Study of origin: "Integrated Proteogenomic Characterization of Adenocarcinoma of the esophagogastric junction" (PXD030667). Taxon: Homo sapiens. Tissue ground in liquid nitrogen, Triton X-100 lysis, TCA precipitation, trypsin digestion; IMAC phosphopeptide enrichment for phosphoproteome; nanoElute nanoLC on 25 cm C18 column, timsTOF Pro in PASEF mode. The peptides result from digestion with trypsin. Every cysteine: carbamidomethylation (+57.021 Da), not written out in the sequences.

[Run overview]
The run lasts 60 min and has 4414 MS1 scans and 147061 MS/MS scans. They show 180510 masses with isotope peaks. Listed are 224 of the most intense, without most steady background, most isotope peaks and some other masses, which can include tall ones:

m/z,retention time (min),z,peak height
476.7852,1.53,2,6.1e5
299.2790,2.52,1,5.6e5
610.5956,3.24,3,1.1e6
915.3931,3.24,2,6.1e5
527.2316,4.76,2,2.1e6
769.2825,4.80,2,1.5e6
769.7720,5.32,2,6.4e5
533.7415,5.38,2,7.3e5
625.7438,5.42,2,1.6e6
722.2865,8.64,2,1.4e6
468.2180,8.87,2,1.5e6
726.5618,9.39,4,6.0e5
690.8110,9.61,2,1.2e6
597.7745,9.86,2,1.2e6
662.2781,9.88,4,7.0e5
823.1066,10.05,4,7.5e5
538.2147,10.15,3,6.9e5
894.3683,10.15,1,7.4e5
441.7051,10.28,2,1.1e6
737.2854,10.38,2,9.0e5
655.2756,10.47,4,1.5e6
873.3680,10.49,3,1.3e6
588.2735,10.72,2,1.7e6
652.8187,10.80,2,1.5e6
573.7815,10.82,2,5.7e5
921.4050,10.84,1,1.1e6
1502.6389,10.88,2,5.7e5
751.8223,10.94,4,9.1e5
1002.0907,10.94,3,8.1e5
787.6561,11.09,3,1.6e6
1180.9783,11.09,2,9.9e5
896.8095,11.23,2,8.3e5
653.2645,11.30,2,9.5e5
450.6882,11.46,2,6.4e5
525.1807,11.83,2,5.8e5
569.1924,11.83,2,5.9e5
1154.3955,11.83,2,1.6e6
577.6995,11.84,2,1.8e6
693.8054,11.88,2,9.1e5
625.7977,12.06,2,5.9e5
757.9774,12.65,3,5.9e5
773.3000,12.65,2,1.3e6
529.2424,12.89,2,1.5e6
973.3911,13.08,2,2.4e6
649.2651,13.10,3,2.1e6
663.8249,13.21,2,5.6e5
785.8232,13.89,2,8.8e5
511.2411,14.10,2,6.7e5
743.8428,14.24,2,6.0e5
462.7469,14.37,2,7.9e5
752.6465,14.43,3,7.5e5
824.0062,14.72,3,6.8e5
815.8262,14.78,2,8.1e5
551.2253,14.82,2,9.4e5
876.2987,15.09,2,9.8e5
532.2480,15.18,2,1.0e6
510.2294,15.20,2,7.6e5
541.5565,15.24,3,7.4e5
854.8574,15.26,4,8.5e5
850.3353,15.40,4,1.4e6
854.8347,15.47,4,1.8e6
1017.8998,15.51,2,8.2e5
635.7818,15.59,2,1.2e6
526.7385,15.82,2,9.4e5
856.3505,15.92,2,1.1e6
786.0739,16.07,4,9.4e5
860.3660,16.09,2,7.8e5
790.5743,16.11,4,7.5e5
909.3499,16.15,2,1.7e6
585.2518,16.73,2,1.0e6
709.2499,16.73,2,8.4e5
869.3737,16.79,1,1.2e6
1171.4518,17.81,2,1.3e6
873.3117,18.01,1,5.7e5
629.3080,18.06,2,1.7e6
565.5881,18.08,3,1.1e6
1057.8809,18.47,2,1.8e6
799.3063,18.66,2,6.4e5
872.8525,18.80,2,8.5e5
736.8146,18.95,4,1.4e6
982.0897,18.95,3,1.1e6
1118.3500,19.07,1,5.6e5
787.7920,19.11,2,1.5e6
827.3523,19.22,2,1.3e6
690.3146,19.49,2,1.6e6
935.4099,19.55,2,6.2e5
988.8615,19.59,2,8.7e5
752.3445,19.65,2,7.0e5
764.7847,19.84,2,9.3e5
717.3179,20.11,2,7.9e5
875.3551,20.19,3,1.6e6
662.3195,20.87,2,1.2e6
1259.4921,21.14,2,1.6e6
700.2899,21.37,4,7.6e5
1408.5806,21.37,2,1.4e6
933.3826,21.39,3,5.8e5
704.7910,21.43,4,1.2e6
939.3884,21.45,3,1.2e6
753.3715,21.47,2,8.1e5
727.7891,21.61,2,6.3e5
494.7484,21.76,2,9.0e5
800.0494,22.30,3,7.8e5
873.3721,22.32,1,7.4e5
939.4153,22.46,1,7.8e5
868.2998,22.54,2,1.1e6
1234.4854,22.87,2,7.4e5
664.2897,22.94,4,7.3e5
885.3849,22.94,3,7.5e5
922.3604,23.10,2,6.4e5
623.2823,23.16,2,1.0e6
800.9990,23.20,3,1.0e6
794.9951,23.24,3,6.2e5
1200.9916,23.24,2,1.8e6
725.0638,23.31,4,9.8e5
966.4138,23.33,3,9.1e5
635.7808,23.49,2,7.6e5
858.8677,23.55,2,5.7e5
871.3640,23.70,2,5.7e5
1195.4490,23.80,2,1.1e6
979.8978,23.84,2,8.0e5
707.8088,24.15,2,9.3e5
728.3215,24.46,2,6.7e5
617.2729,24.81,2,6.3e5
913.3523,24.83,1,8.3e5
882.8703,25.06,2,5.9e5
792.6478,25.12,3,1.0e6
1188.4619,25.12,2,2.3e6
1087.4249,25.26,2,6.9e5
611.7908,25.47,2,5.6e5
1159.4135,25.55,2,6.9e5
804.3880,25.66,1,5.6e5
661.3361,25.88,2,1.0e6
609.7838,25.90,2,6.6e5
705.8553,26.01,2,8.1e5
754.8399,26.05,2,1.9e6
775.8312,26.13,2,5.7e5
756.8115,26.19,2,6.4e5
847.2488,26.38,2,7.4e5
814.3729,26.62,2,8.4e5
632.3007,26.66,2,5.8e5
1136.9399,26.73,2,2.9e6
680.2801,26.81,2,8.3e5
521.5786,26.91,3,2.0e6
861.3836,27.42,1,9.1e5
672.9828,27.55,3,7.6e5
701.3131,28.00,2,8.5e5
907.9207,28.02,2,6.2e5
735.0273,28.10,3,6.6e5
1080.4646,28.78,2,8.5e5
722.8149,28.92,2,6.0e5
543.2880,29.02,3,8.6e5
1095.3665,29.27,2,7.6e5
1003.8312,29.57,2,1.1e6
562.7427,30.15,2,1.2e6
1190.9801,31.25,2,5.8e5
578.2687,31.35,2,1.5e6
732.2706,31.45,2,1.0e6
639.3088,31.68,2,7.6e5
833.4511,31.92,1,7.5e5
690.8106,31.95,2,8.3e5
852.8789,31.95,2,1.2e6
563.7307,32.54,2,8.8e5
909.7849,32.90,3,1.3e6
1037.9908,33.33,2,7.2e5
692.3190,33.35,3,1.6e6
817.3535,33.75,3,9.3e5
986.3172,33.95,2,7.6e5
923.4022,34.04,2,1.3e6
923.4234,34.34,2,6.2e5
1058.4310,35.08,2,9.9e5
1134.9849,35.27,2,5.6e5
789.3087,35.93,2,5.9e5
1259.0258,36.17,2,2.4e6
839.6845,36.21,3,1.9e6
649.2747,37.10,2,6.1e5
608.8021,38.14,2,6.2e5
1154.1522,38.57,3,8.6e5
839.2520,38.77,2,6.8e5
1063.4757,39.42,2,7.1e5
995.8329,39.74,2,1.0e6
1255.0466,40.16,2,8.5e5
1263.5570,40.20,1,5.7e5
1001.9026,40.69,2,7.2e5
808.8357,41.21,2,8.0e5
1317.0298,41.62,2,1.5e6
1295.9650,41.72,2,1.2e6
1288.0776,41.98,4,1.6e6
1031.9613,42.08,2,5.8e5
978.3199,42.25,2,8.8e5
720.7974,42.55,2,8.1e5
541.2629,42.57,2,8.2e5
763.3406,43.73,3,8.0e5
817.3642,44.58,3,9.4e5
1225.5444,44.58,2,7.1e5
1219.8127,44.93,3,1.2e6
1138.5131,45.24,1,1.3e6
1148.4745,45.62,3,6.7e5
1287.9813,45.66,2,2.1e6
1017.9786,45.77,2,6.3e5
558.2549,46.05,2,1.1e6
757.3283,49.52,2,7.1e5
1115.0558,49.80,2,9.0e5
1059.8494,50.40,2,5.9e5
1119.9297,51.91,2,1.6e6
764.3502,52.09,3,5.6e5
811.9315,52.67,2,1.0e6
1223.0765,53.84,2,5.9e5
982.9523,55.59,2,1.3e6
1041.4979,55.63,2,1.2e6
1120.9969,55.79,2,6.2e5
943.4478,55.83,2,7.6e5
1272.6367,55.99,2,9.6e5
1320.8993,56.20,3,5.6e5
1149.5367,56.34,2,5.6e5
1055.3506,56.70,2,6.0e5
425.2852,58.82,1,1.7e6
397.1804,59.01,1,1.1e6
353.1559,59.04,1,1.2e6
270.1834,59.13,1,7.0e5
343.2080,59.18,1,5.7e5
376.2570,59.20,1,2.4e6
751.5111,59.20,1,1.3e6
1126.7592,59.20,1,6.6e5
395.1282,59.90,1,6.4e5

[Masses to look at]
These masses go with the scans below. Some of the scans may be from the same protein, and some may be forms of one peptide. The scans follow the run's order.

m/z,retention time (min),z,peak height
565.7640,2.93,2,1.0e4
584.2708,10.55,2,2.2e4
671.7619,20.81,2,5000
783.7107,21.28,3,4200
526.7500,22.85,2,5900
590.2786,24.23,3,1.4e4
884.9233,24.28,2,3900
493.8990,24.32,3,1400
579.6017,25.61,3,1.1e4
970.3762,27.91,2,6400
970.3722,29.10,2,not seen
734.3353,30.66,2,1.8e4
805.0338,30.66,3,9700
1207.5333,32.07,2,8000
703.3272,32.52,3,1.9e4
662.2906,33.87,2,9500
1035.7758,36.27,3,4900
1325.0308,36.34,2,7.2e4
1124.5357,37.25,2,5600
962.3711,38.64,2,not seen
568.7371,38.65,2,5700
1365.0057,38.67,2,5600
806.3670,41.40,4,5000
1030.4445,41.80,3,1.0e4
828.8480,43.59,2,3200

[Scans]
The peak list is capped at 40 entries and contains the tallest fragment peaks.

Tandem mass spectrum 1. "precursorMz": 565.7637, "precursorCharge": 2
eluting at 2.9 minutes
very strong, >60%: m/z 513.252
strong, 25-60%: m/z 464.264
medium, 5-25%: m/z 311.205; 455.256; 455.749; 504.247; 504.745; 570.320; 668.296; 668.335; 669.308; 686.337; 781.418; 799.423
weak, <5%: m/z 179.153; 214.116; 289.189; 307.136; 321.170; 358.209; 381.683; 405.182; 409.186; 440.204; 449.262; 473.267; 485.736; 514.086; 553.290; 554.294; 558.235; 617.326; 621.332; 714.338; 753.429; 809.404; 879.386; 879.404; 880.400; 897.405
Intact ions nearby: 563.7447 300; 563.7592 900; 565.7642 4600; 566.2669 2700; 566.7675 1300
Peptide call: none found

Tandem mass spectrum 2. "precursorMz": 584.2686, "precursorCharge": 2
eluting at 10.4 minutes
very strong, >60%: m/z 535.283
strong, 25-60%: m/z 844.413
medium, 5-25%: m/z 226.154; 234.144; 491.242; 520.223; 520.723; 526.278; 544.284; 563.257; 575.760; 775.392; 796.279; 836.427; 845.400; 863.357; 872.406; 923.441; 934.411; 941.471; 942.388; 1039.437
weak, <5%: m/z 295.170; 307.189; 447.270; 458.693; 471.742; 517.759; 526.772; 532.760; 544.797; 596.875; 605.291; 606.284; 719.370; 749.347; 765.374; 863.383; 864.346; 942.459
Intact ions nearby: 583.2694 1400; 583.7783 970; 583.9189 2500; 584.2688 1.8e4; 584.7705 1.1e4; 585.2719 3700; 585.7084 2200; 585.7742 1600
Peptide call: KPS[+79.9663]GLNGEASK, firm
Source protein: CD44 antigen (CD44, P16070)
Fragment assignments: b2 226.154, y2 234.144, b9-H2O 2+ 458.693, y5 491.242, y10 2+ 520.223, parent-H3PO4 2+ 535.283, b5 563.257, parent-NH3 2+ 575.760, y6 605.291, y8 775.392, b9-H3PO4 836.427, y9-H3PO4 844.413, b8 863.357, y10-H3PO4 941.471, y9 942.388, y10 1039.437

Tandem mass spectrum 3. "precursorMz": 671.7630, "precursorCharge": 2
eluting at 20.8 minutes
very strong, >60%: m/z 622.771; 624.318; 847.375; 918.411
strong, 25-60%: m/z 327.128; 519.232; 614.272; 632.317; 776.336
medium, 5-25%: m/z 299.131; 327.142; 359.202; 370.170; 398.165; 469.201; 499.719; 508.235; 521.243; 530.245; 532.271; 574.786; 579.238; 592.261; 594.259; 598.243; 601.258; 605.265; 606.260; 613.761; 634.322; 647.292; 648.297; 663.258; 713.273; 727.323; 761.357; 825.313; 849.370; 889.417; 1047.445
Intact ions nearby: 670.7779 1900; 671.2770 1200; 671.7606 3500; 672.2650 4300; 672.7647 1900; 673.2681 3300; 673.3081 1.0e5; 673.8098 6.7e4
Peptide call: GS[+79.9663]AEAAEDDEIR, firm
Source protein: Protocadherin-16 (DCHS1, Q96JQ0)
Fragment assignments: b4-H3PO4 327.128, b5-H3PO4 398.165, b6-H3PO4 469.201, y4 532.271, y11-H3PO4 2+ 594.259, b7-H3PO4 598.243, parent-H3PO4 2+ 622.771, y5 647.292, parent-NH3 2+ 663.258, b8-H3PO4 713.273, y6 776.336, y7 847.375, y8 918.411, y9 1047.445

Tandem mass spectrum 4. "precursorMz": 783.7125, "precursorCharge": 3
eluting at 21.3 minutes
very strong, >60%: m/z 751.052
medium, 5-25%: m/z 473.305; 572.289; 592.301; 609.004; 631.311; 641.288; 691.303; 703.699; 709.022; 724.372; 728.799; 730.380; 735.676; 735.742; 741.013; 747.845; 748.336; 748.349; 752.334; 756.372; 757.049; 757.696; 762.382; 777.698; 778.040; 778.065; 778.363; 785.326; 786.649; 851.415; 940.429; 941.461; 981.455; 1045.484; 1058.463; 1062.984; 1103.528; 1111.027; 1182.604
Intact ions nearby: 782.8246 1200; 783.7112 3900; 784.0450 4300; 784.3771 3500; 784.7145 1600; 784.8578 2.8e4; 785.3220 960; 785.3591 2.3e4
Peptide call: KPSGLNGEASKS[+79.9663]QEM[+15.9949]VHLVNK, fair; or KPSGLNGEAS[+79.9663]KSQEM[+15.9949]VHLVNK, speculative
Too few site-determining ions to place the modification firmly.
Source protein: CD44 antigen (CD44, P16070)
Fragment assignments (top candidate): y4 473.305, y20 3+ 741.013, y12 2+ 748.349, parent-H3PO4 3+ 751.052, parent-CH4SO 3+ 762.382, parent-H2O 3+ 777.698, parent-NH3 3+ 778.040, b10 941.461, y17-H2O 2+ 981.455, y20 2+ 1111.027, y10-H3PO4 1182.604

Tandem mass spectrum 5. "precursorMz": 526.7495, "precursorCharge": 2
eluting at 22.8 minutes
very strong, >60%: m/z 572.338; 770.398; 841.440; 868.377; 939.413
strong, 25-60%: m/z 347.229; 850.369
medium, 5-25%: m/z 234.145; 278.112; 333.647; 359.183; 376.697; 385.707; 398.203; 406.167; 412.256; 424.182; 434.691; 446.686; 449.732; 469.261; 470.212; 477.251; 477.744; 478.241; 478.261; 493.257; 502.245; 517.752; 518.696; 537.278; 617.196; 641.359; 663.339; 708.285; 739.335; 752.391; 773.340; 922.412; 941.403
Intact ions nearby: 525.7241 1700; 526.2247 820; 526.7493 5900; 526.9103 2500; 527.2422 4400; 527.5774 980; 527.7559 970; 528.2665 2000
Peptide call: LAES[+79.9663]PQLSK, firm
Source protein: Coiled-coil domain-containing protein 102A (CCDC102A, Q96A19)
Fragment assignments: y2 234.145, y3 347.229, y7-H3PO4 2+ 385.707, y7 2+ 434.691, y8 2+ 470.212, parent-H2O 2+ 517.752, y5 572.338, y6-H3PO4 641.359, y6 739.335, y7-H3PO4 770.398, y8-H3PO4 841.440, y7-H2O 850.369, y7 868.377, y8 939.413

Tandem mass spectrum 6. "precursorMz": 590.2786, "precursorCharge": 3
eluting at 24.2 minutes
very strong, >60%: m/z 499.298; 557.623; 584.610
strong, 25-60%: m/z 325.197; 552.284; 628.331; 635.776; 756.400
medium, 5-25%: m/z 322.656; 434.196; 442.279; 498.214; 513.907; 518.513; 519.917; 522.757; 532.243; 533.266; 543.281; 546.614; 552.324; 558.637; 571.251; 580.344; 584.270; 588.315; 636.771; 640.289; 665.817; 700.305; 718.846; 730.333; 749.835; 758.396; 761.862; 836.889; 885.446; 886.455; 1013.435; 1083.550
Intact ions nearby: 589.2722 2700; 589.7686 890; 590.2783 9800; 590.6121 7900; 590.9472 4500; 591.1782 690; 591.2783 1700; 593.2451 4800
Peptide call: PARPPS[+79.9663]PTEQEGAVPR, good; or PARPPSPT[+79.9663]EQEGAVPR, speculative
Too few site-determining ions to place the modification firmly.
Source protein: Zinc finger protein 513 (ZNF513, Q8N8E2)
Fragment assignments (top candidate): b3 325.197, b8-NH3 2+ 434.196, y4 442.279, b9-H2O 2+ 498.214, y5 499.298, y10-H2O 2+ 533.266, parent-H3PO4 3+ 557.623, b10 2+ 571.251, parent-H2O 3+ 584.270, parent-NH3 3+ 584.610, b6-H3PO4 588.315, y6 628.331, b11 2+ 635.776, y7 756.400, y8 885.446, y8 isotope 886.455, b9 1013.435, y10 1083.550

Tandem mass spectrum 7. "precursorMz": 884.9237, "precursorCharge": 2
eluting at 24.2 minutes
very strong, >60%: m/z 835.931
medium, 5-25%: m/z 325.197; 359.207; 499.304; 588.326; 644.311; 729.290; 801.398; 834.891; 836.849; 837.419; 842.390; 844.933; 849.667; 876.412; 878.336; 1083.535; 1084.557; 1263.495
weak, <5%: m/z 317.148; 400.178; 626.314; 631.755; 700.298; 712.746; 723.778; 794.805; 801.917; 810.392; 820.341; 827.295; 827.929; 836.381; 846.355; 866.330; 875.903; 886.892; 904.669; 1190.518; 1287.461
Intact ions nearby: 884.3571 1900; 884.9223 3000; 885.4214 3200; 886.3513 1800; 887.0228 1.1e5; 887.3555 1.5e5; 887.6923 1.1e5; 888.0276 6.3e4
Same neutral mass as scan 6, in a different charge state and at about the same time. Shared peaks include that scan's b3, y5 and y10.
Peptide call: PARPPS[+79.9663]PTEQEGAVPR, fair
Source protein: Zinc finger protein 513 (ZNF513, Q8N8E2), if the peptide is right
Fragment assignments: b3 325.197, y5 499.304, b6-H3PO4 588.326, parent-H3PO4 2+ 835.931, y15 2+ 836.381, parent-H2O 2+ 875.903, parent-NH3 2+ 876.412, y10 1083.535

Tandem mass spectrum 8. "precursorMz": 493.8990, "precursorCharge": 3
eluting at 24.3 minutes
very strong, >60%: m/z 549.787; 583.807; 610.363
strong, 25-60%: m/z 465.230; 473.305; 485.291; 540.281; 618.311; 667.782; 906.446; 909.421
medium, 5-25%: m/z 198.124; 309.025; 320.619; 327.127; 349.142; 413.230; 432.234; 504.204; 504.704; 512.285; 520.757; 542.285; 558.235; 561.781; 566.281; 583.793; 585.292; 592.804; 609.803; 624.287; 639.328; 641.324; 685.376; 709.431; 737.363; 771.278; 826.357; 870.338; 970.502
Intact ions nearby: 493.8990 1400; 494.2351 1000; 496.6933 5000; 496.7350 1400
Peptide call: S[+79.9663]KSQEMVHLVNK, good; or SKS[+79.9663]QEMVHLVNK, speculative
Too few site-determining ions to place the modification firmly.
Source protein: CD44 antigen (CD44, P16070)
Fragment assignments (top candidate): b2-H3PO4 198.124, b5 2+ 320.619, y4 473.305, b8 2+ 504.204, b8 2+ isotope 504.704, y9-H2O 2+ 540.281, y10 2+ 592.804, y5 610.363, b11-H3PO4 2+ 618.311, y6 709.431, b7 870.338, b8-H3PO4 909.421

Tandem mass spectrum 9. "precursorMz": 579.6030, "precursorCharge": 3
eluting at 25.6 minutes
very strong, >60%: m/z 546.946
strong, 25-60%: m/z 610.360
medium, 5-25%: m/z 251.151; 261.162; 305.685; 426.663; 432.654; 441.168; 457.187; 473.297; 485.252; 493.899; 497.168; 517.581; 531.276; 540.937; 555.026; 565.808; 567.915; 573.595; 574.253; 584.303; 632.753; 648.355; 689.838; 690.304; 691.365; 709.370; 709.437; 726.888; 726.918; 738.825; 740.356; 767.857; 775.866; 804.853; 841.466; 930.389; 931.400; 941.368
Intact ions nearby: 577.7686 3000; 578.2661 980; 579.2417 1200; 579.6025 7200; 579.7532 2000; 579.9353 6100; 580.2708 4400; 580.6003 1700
Against scan 8, the neutral mass is about 257.11 Da heavier. Recurring here: that scan's y4, y5 and y6. Moved by the same mass, divided by the ion's charge: that scan's b8 2+ to 632.753 (b11 2+ here).
Peptide call: GEASKS[+79.9663]QEMVHLVNK, tentative; or GEAS[+79.9663]KSQEMVHLVNK, speculative
Too few site-determining ions to place the modification firmly.
Source protein: CD44 antigen (CD44, P16070)
Fragment assignments (top candidate): int. HL 251.151, y5 2+ 305.685, y4 473.297, y8 2+ 485.252, y12 3+ 493.899, y13 3+ 517.581, parent-H3PO4 3+ 546.946, parent-H2O 3+ 573.595, y5 610.360, b11 2+ 632.753, b13-H3PO4 2+ 689.838, y12-H3PO4 2+ 691.365, y6 709.437, y13-H3PO4 2+ 726.888, b13 2+ 738.825, y12 2+ 740.356, y13 2+ 775.866, b9-H3PO4 930.389, b9-H3PO4 isotope 931.400

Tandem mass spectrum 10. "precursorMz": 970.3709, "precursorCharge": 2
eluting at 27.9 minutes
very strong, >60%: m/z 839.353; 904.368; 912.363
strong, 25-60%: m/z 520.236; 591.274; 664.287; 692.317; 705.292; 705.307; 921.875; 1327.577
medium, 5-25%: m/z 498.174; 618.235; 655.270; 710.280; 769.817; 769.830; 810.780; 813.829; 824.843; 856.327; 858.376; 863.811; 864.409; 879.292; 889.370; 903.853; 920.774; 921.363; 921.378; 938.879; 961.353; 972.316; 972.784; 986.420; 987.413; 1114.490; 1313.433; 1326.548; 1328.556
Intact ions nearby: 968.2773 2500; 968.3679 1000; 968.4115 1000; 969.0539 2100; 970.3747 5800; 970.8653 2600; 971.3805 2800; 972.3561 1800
Peptide call: ESSET[+79.9663]PDQFM[+15.9949]TADETR, good; or ESS[+79.9663]ETPDQFM[+15.9949]TADETR, speculative
Too few site-determining ions to place the modification firmly.
Source protein: CD44 antigen (CD44, P16070)
Fragment assignments (top candidate): y4 520.236, y5 591.274, y11-NH3 2+ 655.270, y6 692.317, y12-H3PO4 2+ 705.307, y13-H3PO4 2+ 769.830, y7 839.353, b8-H3PO4 856.327, parent-H3PO4 2+ 921.378, parent-H3PO4 2+ isotope 921.875, parent-H2O 2+ 961.353, y8 986.420, y9 1114.490, y11 1326.548

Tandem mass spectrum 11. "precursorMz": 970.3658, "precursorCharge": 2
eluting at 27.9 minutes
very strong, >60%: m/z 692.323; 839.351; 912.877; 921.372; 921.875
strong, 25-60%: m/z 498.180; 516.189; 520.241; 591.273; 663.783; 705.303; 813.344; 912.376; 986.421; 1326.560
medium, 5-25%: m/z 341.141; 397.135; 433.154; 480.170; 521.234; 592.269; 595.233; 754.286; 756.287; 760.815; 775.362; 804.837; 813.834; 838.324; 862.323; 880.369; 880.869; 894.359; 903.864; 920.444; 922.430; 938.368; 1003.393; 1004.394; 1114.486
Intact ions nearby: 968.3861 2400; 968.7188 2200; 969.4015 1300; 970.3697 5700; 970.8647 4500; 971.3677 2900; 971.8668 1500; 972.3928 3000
The same precursor as scan 10 and at about the same time. The peaks in common include that scan's y4, y5, y6, y7, y8, y9 and y11.
Peptide call: ESSET[+79.9663]PDQFM[+15.9949]TADETR, firm
Source protein: CD44 antigen (CD44, P16070)
Fragment assignments: b4 433.154, b5-H3PO4 516.189, y4 520.241, y5 591.273, y11 2+ 663.783, y6 692.323, y12-H3PO4 2+ 705.303, y12 2+ 754.286, y14-H3PO4 2+ 813.344, y7 839.351, y14 2+ 862.323, parent-H3PO4 2+ 921.372, parent-H3PO4 2+ isotope 921.875, y8-CH4SO 922.430, parent-CH4SO 2+ 938.368, y8 986.421, b9-H3PO4 1003.393, y9 1114.486, y11 1326.560

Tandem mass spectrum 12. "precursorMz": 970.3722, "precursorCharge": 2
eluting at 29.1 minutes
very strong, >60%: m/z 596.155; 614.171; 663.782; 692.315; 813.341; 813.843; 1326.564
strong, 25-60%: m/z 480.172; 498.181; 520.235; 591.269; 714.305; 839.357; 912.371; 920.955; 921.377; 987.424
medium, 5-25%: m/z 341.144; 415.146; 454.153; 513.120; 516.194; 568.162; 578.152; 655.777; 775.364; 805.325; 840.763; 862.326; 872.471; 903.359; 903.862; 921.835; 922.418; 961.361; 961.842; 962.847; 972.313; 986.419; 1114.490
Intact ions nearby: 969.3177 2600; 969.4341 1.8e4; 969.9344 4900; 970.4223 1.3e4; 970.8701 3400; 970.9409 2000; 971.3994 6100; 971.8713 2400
The same precursor as scan 10. A modification may sit on another residue here, which would move the fragments between the two sites. Recurring here: scan 10's y4, y5, y6, y7, y8, y9 and y11.
Peptide call: ESS[+79.9663]ETPDQFM[+15.9949]TADETR, fair; or ES[+79.9663]SETPDQFM[+15.9949]TADETR, speculative; or ESSET[+79.9663]PDQFM[+15.9949]TADETR, speculative
Too few site-determining ions to place the modification firmly.
Source protein: CD44 antigen (CD44, P16070)
Fragment assignments (top candidate): int. PDQ 341.144, b4-H3PO4 415.146, b4 513.120, b5-H3PO4 516.194, y4 520.235, y5 591.269, b5-H2O 596.155, b5 614.171, y11 2+ 663.782, y6 692.315, y12 2+ 714.305, y14-H3PO4 2+ 813.341, y14-H3PO4 2+ isotope 813.843, y7 839.357, y14 2+ 862.326, parent-H3PO4 2+ 921.377, y8-CH4SO 922.418, parent-H2O 2+ 961.361, parent-NH3 2+ 961.842, y8 986.419, y9 1114.490, y11 1326.564

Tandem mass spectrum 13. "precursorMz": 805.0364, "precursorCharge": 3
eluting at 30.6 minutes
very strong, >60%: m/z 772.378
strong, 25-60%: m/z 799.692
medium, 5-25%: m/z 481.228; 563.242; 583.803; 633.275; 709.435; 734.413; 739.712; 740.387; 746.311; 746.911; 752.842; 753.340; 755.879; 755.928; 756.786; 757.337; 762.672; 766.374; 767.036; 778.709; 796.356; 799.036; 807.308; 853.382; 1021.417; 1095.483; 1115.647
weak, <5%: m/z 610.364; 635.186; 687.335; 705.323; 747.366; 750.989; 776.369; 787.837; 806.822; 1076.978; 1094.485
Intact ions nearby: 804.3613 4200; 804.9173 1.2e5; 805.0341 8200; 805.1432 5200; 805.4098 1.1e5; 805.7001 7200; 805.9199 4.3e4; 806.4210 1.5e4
Peptide call: KPSGLNGEAS[+79.9663]KS[+79.9663]QEMVHLVNK, tentative; or KPS[+79.9663]GLNGEASKS[+79.9663]QEMVHLVNK, speculative
Too few site-determining ions to place the modification firmly.
Source protein: CD44 antigen (CD44, P16070)
Fragment assignments (top candidate): y10-H3PO4 2+ 583.803, y5 610.364, y6 709.435, b8-NH3 766.374, parent-H3PO4 3+ 772.378, parent-H2O 3+ 799.036, b16-H3PO4 2+ 853.382, b10 1021.417, b19 2+ 1076.978, y19 2+ 1094.485

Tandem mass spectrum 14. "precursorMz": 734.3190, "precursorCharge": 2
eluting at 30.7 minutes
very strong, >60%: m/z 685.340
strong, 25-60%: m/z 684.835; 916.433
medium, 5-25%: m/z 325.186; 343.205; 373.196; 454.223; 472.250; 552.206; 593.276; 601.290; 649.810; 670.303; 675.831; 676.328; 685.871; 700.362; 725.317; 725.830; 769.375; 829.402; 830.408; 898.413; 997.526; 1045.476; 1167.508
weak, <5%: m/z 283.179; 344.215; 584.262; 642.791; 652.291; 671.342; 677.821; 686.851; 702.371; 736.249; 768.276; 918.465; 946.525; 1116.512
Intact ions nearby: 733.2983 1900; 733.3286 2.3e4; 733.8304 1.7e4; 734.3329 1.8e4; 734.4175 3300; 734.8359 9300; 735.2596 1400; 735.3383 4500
Peptide call: ALS[+79.9663]AESEVEEPAR, firm
Source protein: Zinc finger protein 513 (ZNF513, Q8N8E2)
Fragment assignments: b4-H3PO4 325.186, y3 343.205, b5-H3PO4 454.223, y4 472.250, b5 552.206, y5-NH3 584.262, y11-H3PO4 2+ 593.276, y5 601.290, y12-H3PO4 2+ 649.810, b7-H3PO4 670.303, parent-H3PO4 2+ 685.340, y6 700.362, parent-H2O 2+ 725.317, b7 768.276, b8-H3PO4 769.375, y7 829.402, y7 isotope 830.408, b9-H3PO4 898.413, y8 916.433, y9 1045.476, y10 1116.512

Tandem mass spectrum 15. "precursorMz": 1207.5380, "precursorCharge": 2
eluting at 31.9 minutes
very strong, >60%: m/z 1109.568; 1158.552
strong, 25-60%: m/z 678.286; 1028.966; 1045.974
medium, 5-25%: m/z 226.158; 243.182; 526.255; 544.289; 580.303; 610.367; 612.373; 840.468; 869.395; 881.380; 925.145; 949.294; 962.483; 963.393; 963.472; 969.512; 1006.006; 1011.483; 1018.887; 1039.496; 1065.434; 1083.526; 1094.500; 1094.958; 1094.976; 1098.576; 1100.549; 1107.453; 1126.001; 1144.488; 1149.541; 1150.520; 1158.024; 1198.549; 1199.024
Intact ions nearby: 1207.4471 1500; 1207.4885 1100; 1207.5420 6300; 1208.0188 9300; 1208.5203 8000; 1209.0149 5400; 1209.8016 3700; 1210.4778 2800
Peptide call: KPS[+79.9663]GLN[+0.9840]GEASKS[+79.9663]QEMVHLVNK, tentative
Source protein: CD44 antigen (CD44, P16070), if the peptide is right
Fragment assignments: b2 226.158, b6-H3PO4 580.303, y5 610.367, b6 678.286, y7 840.468, y18-H3PO4 2+ 962.483, y8 969.512, y18 2+ 1011.483, y19-H3PO4 2+ 1045.974, y20-H3PO4 2+ 1094.500, y19 2+ 1094.976, b20-NH3 2+ 1126.001, b11 1150.520, parent-H3PO4 2+ 1158.552, parent-H2O 2+ 1198.549, parent-NH3 2+ 1199.024

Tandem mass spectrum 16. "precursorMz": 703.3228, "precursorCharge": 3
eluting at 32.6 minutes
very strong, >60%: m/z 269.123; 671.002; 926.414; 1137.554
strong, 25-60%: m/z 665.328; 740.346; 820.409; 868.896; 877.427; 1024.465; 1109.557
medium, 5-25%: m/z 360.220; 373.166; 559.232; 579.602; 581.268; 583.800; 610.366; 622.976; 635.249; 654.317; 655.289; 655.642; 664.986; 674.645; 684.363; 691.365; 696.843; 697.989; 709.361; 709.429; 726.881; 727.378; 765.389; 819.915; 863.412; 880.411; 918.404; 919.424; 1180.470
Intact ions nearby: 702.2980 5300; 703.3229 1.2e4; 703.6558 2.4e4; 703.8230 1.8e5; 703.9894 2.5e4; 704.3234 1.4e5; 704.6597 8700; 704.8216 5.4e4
Peptide call: SGLNGEASKS[+79.9663]QEMVHLVNK, fair; or SGLNGEAS[+79.9663]KSQEMVHLVNK, speculative
Too few site-determining ions to place the modification firmly.
Source protein: CD44 antigen (CD44, P16070)
Fragment assignments (top candidate): y3 360.220, y10-H3PO4 2+ 583.800, y5 610.366, y12-H3PO4 2+ 691.365, y6 709.429, y13-H3PO4 2+ 726.881, y13-H3PO4 2+ isotope 727.378, y12 2+ 740.346, y15-H3PO4 2+ 819.915, y15-H3PO4 2+ isotope 820.409, y15 2+ 868.896

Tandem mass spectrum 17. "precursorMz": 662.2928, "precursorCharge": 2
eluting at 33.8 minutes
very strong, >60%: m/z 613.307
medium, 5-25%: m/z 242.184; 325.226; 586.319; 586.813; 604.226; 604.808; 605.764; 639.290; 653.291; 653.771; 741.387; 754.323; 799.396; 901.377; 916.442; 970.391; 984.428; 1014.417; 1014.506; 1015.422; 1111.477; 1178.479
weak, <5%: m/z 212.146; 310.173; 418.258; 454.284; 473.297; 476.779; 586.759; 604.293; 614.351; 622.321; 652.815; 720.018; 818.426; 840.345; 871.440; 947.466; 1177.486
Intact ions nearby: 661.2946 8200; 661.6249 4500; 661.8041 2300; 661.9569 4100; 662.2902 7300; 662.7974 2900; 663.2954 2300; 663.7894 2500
Peptide call: KLT[+79.9663]FDEEAYK, firm
Source protein: Protein HTATIP2 (HTATIP2, Q9BUP3)
Fragment assignments: b2 242.184, y2 310.173, b3-H3PO4 325.226, parent-H3PO4 2+ 613.307, y5 639.290, parent-H2O 2+ 653.291, parent-NH3 2+ 653.771, y6 754.323, y7 901.377, b8-H3PO4 916.442, y8-H3PO4 984.428, b8 1014.417, b9 1177.486, y9-NH3 1178.479

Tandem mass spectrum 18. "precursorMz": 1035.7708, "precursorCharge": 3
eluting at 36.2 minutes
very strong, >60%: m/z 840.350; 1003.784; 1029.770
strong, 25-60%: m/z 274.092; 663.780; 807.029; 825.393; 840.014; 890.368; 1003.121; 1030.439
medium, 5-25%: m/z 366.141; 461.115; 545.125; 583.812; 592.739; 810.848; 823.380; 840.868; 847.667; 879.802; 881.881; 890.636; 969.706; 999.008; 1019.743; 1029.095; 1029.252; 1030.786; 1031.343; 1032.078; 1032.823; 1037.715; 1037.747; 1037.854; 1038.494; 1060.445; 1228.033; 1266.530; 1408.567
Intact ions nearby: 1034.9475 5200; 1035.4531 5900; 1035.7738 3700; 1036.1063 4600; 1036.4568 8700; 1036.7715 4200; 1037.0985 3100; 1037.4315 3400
Peptide call: SQEMVHLVNKESSET[+79.9663]PDQFM[+15.9949]TADETR, speculative; or SQEMVHLVNKESS[+79.9663]ETPDQFM[+15.9949]TADETR, speculative; or SQEMVHLVNKES[+79.9663]SETPDQFM[+15.9949]TADETR, speculative
Too few site-determining ions to place the modification firmly.
Source protein: CD44 antigen (CD44, P16070), if the peptide is right
Fragment assignments (top candidate): b10 2+ 583.812, y11 2+ 663.780, b7 825.393, b15-NH3 2+ 881.881, b15 2+ 890.368, parent-H3PO4 3+ 1003.121, parent-H2O 3+ 1029.770, b9 1038.494, b18 2+ 1060.445

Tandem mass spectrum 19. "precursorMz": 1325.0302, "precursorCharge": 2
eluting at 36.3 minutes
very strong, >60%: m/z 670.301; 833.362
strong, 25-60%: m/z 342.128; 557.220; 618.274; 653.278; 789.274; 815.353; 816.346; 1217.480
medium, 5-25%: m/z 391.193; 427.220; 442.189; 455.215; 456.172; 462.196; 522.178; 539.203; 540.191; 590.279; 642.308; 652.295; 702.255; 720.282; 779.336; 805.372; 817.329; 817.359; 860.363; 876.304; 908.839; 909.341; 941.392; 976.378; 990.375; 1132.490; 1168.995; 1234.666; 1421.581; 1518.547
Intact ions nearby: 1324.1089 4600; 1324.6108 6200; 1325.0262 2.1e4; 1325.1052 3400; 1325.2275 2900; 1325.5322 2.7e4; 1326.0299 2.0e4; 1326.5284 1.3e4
Peptide call: TNPEDIYPSNPTDDDVSSGSS[+79.9663]SER, tentative; or TNPEDIYPSNPTDDDVSSGS[+79.9663]SSER, speculative; or TNPEDIYPSNPTDDDVSS[+79.9663]GSSSER, speculative; or TNPEDIYPSNPTDDDVSSGSSS[+79.9663]ER, speculative
Too few site-determining ions to place the modification firmly.
Source protein: CD44 antigen (CD44, P16070)
Fragment assignments (top candidate): int. PED 342.128, y3 391.193, b4 442.189, int. PEDI 455.215, int. NPED 456.172, int. YPSN 462.196, b5-H2O 539.203, b5-NH3 540.191, b5 557.220, int. PEDIY 618.274, a6 642.308, b6-H2O 652.295, b6-NH3 653.278, b6 670.301, y7 789.274, a7 805.372, b7-H2O 815.353, b7-NH3 816.346, b7 833.362, y8 876.304, y17 2+ 908.839, y17 2+ isotope 909.341, y18-H3PO4 2+ 941.392, y18 2+ 990.375, y22 2+ 1217.480, y14 1518.547

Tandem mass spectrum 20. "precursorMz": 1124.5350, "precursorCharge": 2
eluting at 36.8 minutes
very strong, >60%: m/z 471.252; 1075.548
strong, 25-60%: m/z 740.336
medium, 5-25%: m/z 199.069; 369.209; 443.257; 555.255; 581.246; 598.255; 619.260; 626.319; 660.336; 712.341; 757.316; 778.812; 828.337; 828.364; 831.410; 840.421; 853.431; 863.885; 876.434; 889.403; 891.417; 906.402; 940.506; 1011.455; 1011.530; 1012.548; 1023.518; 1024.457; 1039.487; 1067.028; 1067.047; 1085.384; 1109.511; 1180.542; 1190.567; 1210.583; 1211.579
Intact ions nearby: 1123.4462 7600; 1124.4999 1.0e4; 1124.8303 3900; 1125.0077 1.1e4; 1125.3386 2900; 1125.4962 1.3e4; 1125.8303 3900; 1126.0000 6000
Peptide call: KAEAAPGPMSQAAPLASDS[+79.9663]LQK, good; or KAEAAPGPMSQAAPLAS[+79.9663]DSLQK, speculative
Too few site-determining ions to place the modification firmly.
Source protein: Protocadherin-16 (DCHS1, Q96JQ0)
Fragment assignments (top candidate): int. PLAS 369.209, a5 443.257, b5 471.252, y4 555.255, y6 757.316, y7 828.337, y17-H3PO4 2+ 840.421, b9 853.431, y17 2+ 889.403, y9-H3PO4 940.506, y10-H3PO4 1011.530, parent-H3PO4 2+ 1075.548, y10 1109.511, y11 1180.542, b13 1210.583

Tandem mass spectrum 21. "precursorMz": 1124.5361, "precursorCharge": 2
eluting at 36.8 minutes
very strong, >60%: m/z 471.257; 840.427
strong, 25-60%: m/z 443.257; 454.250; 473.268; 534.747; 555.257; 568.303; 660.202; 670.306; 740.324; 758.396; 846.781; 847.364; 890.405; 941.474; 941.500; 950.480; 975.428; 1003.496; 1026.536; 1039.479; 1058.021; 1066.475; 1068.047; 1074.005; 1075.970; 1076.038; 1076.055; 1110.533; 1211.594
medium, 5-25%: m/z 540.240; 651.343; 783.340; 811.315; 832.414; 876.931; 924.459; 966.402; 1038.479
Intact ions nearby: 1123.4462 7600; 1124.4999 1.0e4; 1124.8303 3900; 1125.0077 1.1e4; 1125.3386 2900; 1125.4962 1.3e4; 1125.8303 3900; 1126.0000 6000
Peptide call: KAEAAPGPMSQAAPLASDS[+79.9663]LQK, tentative; or KAEAAPGPMSQAAPLAS[+79.9663]DSLQK, speculative; or KAEAAPGPMS[+79.9663]QAAPLASDSLQK, speculative
Too few site-determining ions to place the modification firmly.
Source protein: Protocadherin-16 (DCHS1, Q96JQ0), if the peptide is right
Fragment assignments (top candidate): b5 471.257, y4 555.257, b6 568.303, y7-NH3 811.315, y17-H3PO4 2+ 840.427, y9 1038.479, y9 isotope 1039.479

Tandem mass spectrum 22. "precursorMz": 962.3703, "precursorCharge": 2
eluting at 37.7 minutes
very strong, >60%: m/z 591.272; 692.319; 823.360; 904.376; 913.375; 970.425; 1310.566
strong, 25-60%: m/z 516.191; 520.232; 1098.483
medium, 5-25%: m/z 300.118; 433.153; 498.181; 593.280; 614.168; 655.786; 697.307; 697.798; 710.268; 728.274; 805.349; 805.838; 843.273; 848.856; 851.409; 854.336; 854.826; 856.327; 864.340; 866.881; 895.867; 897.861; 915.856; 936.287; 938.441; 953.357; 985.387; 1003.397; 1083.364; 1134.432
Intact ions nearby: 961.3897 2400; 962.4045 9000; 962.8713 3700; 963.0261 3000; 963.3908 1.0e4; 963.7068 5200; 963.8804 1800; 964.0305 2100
Compared with scan 11, this peptide measures about 15.99 Da lighter. The peaks in common include that scan's b4, y4, y5 and y6. Moved by the same mass, divided by the ion's charge: scan 11's y7 to 823.360, y8 to 970.425, y9 to 1098.483, y11 to 1310.566, y11 2+ to 655.786.
Peptide call: ESSET[+79.9663]PDQFMTADETR, good
Source protein: CD44 antigen (CD44, P16070)
Fragment assignments: b4 433.153, b5-H3PO4 516.191, y4 520.232, y5 591.272, b5 614.168, y11 2+ 655.786, y6 692.319, y12-H3PO4 2+ 697.307, b7-H3PO4 728.274, y7-H2O 805.349, y7 823.360, y15-H3PO4 2+ 848.856, y14 2+ 854.336, b8-H3PO4 856.327, parent-H3PO4 2+ 913.375, b8-H2O 936.287, parent-H2O 2+ 953.357, y8 970.425, b9-H3PO4 1003.397, b9-H2O 1083.364, y9 1098.483, b10-H3PO4 1134.432, y11 1310.566

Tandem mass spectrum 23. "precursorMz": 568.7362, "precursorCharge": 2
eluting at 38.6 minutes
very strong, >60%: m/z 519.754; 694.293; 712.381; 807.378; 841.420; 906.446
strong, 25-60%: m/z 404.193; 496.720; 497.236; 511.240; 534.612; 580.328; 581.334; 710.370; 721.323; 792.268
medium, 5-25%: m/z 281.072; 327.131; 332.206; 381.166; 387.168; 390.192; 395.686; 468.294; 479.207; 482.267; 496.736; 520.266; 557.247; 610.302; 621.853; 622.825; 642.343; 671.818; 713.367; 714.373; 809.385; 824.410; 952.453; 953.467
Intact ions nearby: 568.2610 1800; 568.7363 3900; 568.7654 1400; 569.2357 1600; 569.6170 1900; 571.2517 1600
Peptide call: S[+79.9663]QEMVHLVN, firm
Source protein: CD44 antigen (CD44, P16070)
Fragment assignments: b3-H3PO4 327.131, b7-H3PO4 2+ 404.193, y4 482.267, parent-H3PO4 2+ 519.754, b5-H3PO4 557.247, y5 581.334, b6-H3PO4 694.293, y6 712.381, b6 792.268, b7-H3PO4 807.378, y7 841.420, b8-H3PO4 906.446, y8-NH3 952.453

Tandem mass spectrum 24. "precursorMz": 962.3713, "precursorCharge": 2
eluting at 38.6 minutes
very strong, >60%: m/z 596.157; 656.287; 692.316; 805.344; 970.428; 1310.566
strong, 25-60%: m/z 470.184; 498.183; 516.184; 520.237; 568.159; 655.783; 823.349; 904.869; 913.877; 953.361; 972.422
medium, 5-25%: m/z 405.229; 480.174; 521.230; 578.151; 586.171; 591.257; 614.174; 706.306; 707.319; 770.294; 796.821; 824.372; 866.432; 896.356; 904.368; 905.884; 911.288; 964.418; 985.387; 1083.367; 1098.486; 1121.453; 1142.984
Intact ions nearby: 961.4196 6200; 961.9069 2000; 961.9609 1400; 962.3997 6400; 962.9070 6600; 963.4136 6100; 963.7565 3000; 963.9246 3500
The same precursor as scan 22. A modification may sit on another residue here, which would move the fragments between the two sites. Shared peaks include that scan's b5, y4, y6, y7, y8, y9, y11 and y11 2+.
Peptide call: ESS[+79.9663]ETPDQFMTADETR, tentative; or ESSET[+79.9663]PDQFMTADETR, speculative; or ES[+79.9663]SETPDQFMTADETR, speculative
Too few site-determining ions to place the modification firmly.
Source protein: CD44 antigen (CD44, P16070)
Fragment assignments (top candidate): b5-H3PO4 516.184, y4 520.237, a5 586.171, b5-H2O 596.157, b5 614.174, y11 2+ 655.783, y11 2+ isotope 656.287, y6 692.316, y12 2+ 706.306, y7-H2O 805.344, y7 823.349, parent-H2O 2+ 953.361, y8 970.428, b9-H2O 1083.367, y9 1098.486, y11 1310.566

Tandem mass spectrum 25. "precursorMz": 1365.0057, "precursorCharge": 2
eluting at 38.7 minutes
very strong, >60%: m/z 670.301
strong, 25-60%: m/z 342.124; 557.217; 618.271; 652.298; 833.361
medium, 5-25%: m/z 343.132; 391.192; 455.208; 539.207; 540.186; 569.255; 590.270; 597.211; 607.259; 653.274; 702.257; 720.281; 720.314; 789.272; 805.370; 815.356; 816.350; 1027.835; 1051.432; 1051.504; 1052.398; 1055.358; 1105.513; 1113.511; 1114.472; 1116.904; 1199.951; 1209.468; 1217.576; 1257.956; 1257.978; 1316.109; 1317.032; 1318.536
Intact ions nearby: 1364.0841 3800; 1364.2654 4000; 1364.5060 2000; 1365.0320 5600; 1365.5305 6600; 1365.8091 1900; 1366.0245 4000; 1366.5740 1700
Peptide call: TNPEDIYPSNPTDDDVS[+79.9663]SGS[+79.9663]SSER, speculative; or TNPEDIYPSNPTDDDVS[+79.9663]S[+79.9663]GSSSER, speculative; or TNPEDIYPSNPTDDDVS[+79.9663]SGSS[+79.9663]SER, speculative; or TNPEDIYPSNPT[+79.9663]DDDVSSGS[+79.9663]SSER, speculative
Too few site-determining ions to place the modification firmly.
Source protein: CD44 antigen (CD44, P16070), if the peptide is right
Fragment assignments (top candidate): y3 391.192, int. PEDI 455.208, b5-H2O 539.207, b5-NH3 540.186, b5 557.217, int. PEDIY 618.271, b6-H2O 652.298, b6-NH3 653.274, b6 670.301, y7 789.272, a7 805.370, b7-H2O 815.356, b7 833.361, b10-NH3 1114.472

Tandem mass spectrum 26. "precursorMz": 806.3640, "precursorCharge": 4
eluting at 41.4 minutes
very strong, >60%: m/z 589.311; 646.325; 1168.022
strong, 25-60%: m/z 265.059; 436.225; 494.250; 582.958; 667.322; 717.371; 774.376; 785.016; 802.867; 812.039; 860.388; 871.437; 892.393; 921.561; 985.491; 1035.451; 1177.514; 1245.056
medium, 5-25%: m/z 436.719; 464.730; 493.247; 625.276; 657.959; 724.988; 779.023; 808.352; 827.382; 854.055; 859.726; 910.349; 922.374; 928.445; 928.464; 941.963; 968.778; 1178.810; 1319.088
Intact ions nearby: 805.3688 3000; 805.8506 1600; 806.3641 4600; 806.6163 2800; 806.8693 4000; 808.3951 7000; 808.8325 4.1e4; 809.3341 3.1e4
Peptide call: EPPS[+79.9663]PPPSEHLYHQTLPSYGGPGAGGPYPR, speculative; or EPPSPPPSEHLYHQTLPS[+79.9663]YGGPGAGGPYPR, speculative; or EPPSPPPS[+79.9663]EHLYHQTLPSYGGPGAGGPYPR, speculative; or EPPSPPPSEHLYHQTLPSY[+79.9663]GGPGAGGPYPR, speculative
Too few site-determining ions to place the modification firmly.
Source protein: Protocadherin-16 (DCHS1, Q96JQ0), if the peptide is right
Fragment assignments (top candidate): int. PS[+79.9663] 265.059, y9 2+ 436.225, y10 2+ 464.730, y11 2+ 493.247, y5 589.311, y6 646.325, y7 717.371, y8 774.376, b24 3+ 859.726, y9 871.437, y10 928.464, y11 985.491, b21-NH3 2+ 1168.022, b23-NH3 2+ 1245.056

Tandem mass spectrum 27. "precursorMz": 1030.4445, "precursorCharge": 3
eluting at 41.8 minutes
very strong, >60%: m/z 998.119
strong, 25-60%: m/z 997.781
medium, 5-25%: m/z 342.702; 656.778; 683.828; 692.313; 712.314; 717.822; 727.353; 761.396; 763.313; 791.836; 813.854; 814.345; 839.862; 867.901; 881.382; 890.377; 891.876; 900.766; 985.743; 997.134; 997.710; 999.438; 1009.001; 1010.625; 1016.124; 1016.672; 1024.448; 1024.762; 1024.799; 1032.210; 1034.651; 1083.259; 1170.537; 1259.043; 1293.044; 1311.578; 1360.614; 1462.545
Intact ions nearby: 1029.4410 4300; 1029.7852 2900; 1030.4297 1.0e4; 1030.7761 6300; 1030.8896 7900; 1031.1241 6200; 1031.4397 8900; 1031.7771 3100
Peptide call: SQEMVHLVNKES[+79.9663]SETPDQFMTADETR, speculative; or SQEMVHLVNKESS[+79.9663]ETPDQFMTADETR, speculative; or S[+79.9663]QEMVHLVNKESSETPDQFMTADETR, speculative; or SQEMVHLVNKESSET[+79.9663]PDQFMTADETR, speculative
Too few site-determining ions to place the modification firmly.
Source protein: CD44 antigen (CD44, P16070), if the peptide is right
Fragment assignments (top candidate): y6 692.313, b6 712.314, y14 2+ 814.345, b14 2+ 839.862, b15-H2O 2+ 881.382, b15 2+ 890.377, parent-H3PO4 3+ 997.781, parent-H2O 3+ 1024.448, parent-NH3 3+ 1024.762

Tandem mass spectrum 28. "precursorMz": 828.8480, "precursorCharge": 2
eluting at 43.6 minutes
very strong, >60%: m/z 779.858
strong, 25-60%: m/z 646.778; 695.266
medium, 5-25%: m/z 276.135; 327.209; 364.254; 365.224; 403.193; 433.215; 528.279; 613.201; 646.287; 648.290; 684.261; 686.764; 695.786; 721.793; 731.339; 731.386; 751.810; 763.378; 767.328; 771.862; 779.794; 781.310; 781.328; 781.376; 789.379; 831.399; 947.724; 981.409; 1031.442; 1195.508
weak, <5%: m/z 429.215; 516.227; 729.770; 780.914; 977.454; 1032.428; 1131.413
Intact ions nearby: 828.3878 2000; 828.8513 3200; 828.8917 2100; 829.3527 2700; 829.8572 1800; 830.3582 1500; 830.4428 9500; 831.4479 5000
Peptide call: PGLPYGLS[+79.9663]DDESGGGR, good
Source protein: Zinc finger protein 513 (ZNF513, Q8N8E2)
Fragment assignments: b4 365.224, y5 433.215, y11-H3PO4 2+ 516.227, b5 528.279, y13-H3PO4 2+ 646.287, y13-NH3 2+ 686.764, y13 2+ 695.266, y15-H3PO4 2+ 731.339, y14 2+ 751.810, parent-H3PO4 2+ 779.858, y11-H3PO4 1031.442

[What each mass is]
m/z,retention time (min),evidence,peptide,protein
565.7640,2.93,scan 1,unlabelled,-
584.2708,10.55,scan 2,KPS[+79.9663]GLNGEASK,CD44
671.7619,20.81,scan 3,GS[+79.9663]AEAAEDDEIR,DCHS1
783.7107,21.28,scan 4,KPSGLNGEASKS[+79.9663]QEM[+15.9949]VHLVNK (site uncertain),CD44
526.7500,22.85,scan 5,LAES[+79.9663]PQLSK,CCDC102A
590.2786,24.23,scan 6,PARPPS[+79.9663]PTEQEGAVPR (site uncertain),ZNF513
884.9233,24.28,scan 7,PARPPS[+79.9663]PTEQEGAVPR (uncertain),"ZNF513, if the peptide is right"
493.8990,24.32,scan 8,S[+79.9663]KSQEMVHLVNK (site uncertain),CD44
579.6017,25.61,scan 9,GEASKS[+79.9663]QEMVHLVNK (site uncertain),CD44
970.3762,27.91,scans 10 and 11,ESSET[+79.9663]PDQFM[+15.9949]TADETR,CD44
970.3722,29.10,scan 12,ESS[+79.9663]ETPDQFM[+15.9949]TADETR (site uncertain),CD44
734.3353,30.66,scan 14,ALS[+79.9663]AESEVEEPAR,ZNF513
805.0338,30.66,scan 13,KPSGLNGEAS[+79.9663]KS[+79.9663]QEMVHLVNK (site uncertain),CD44
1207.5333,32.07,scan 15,KPS[+79.9663]GLN[+0.9840]GEASKS[+79.9663]QEMVHLVNK (only a guess),"CD44, if the peptide is right"
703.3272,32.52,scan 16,SGLNGEASKS[+79.9663]QEMVHLVNK (site uncertain),CD44
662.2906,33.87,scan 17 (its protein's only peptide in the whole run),KLT[+79.9663]FDEEAYK,HTATIP2 (rests on one peptide)
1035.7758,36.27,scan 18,SQEMVHLVNKESSET[+79.9663]PDQFM[+15.9949]TADETR (only a guess),"CD44, if the peptide is right"
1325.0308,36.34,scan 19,TNPEDIYPSNPTDDDVSSGSS[+79.9663]SER (site uncertain),CD44
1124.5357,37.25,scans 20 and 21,KAEAAPGPMSQAAPLASDS[+79.9663]LQK (site uncertain),DCHS1
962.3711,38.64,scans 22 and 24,ESSET[+79.9663]PDQFMTADETR,CD44
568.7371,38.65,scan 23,S[+79.9663]QEMVHLVN,CD44
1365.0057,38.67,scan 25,TNPEDIYPSNPTDDDVS[+79.9663]SGS[+79.9663]SSER (only a guess),"CD44, if the peptide is right"
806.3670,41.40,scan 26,EPPS[+79.9663]PPPSEHLYHQTLPSYGGPGAGGPYPR (only a guess),"DCHS1, if the peptide is right"
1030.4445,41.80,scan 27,SQEMVHLVNKES[+79.9663]SETPDQFMTADETR (only a guess),"CD44, if the peptide is right"
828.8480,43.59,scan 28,PGLPYGLS[+79.9663]DDESGGGR,ZNF513

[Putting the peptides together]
- Scans 2, 4, 8, 9, 10, 11, 12, 13, 16, 19, 22, 23 and 24: 8 peptides of CD44 antigen (CD44, P16070). These scans cover residues 163-186 and 695-731 of its 742 residues. Scans 15, 18, 25 and 27 may belong here too.
- Scans 3 and 20: 2 peptides of Protocadherin-16 (DCHS1, Q96JQ0). These scans cover residues 2967-2988 and 3034-3045 of its 3298 residues. Scans 21 and 26 may belong here too.
- Scans 6, 14 and 28: 3 peptides of Zinc finger protein 513 (ZNF513, Q8N8E2). These scans cover residues 78-106 and 248-263 of its 541 residues. Scan 7 may belong here too.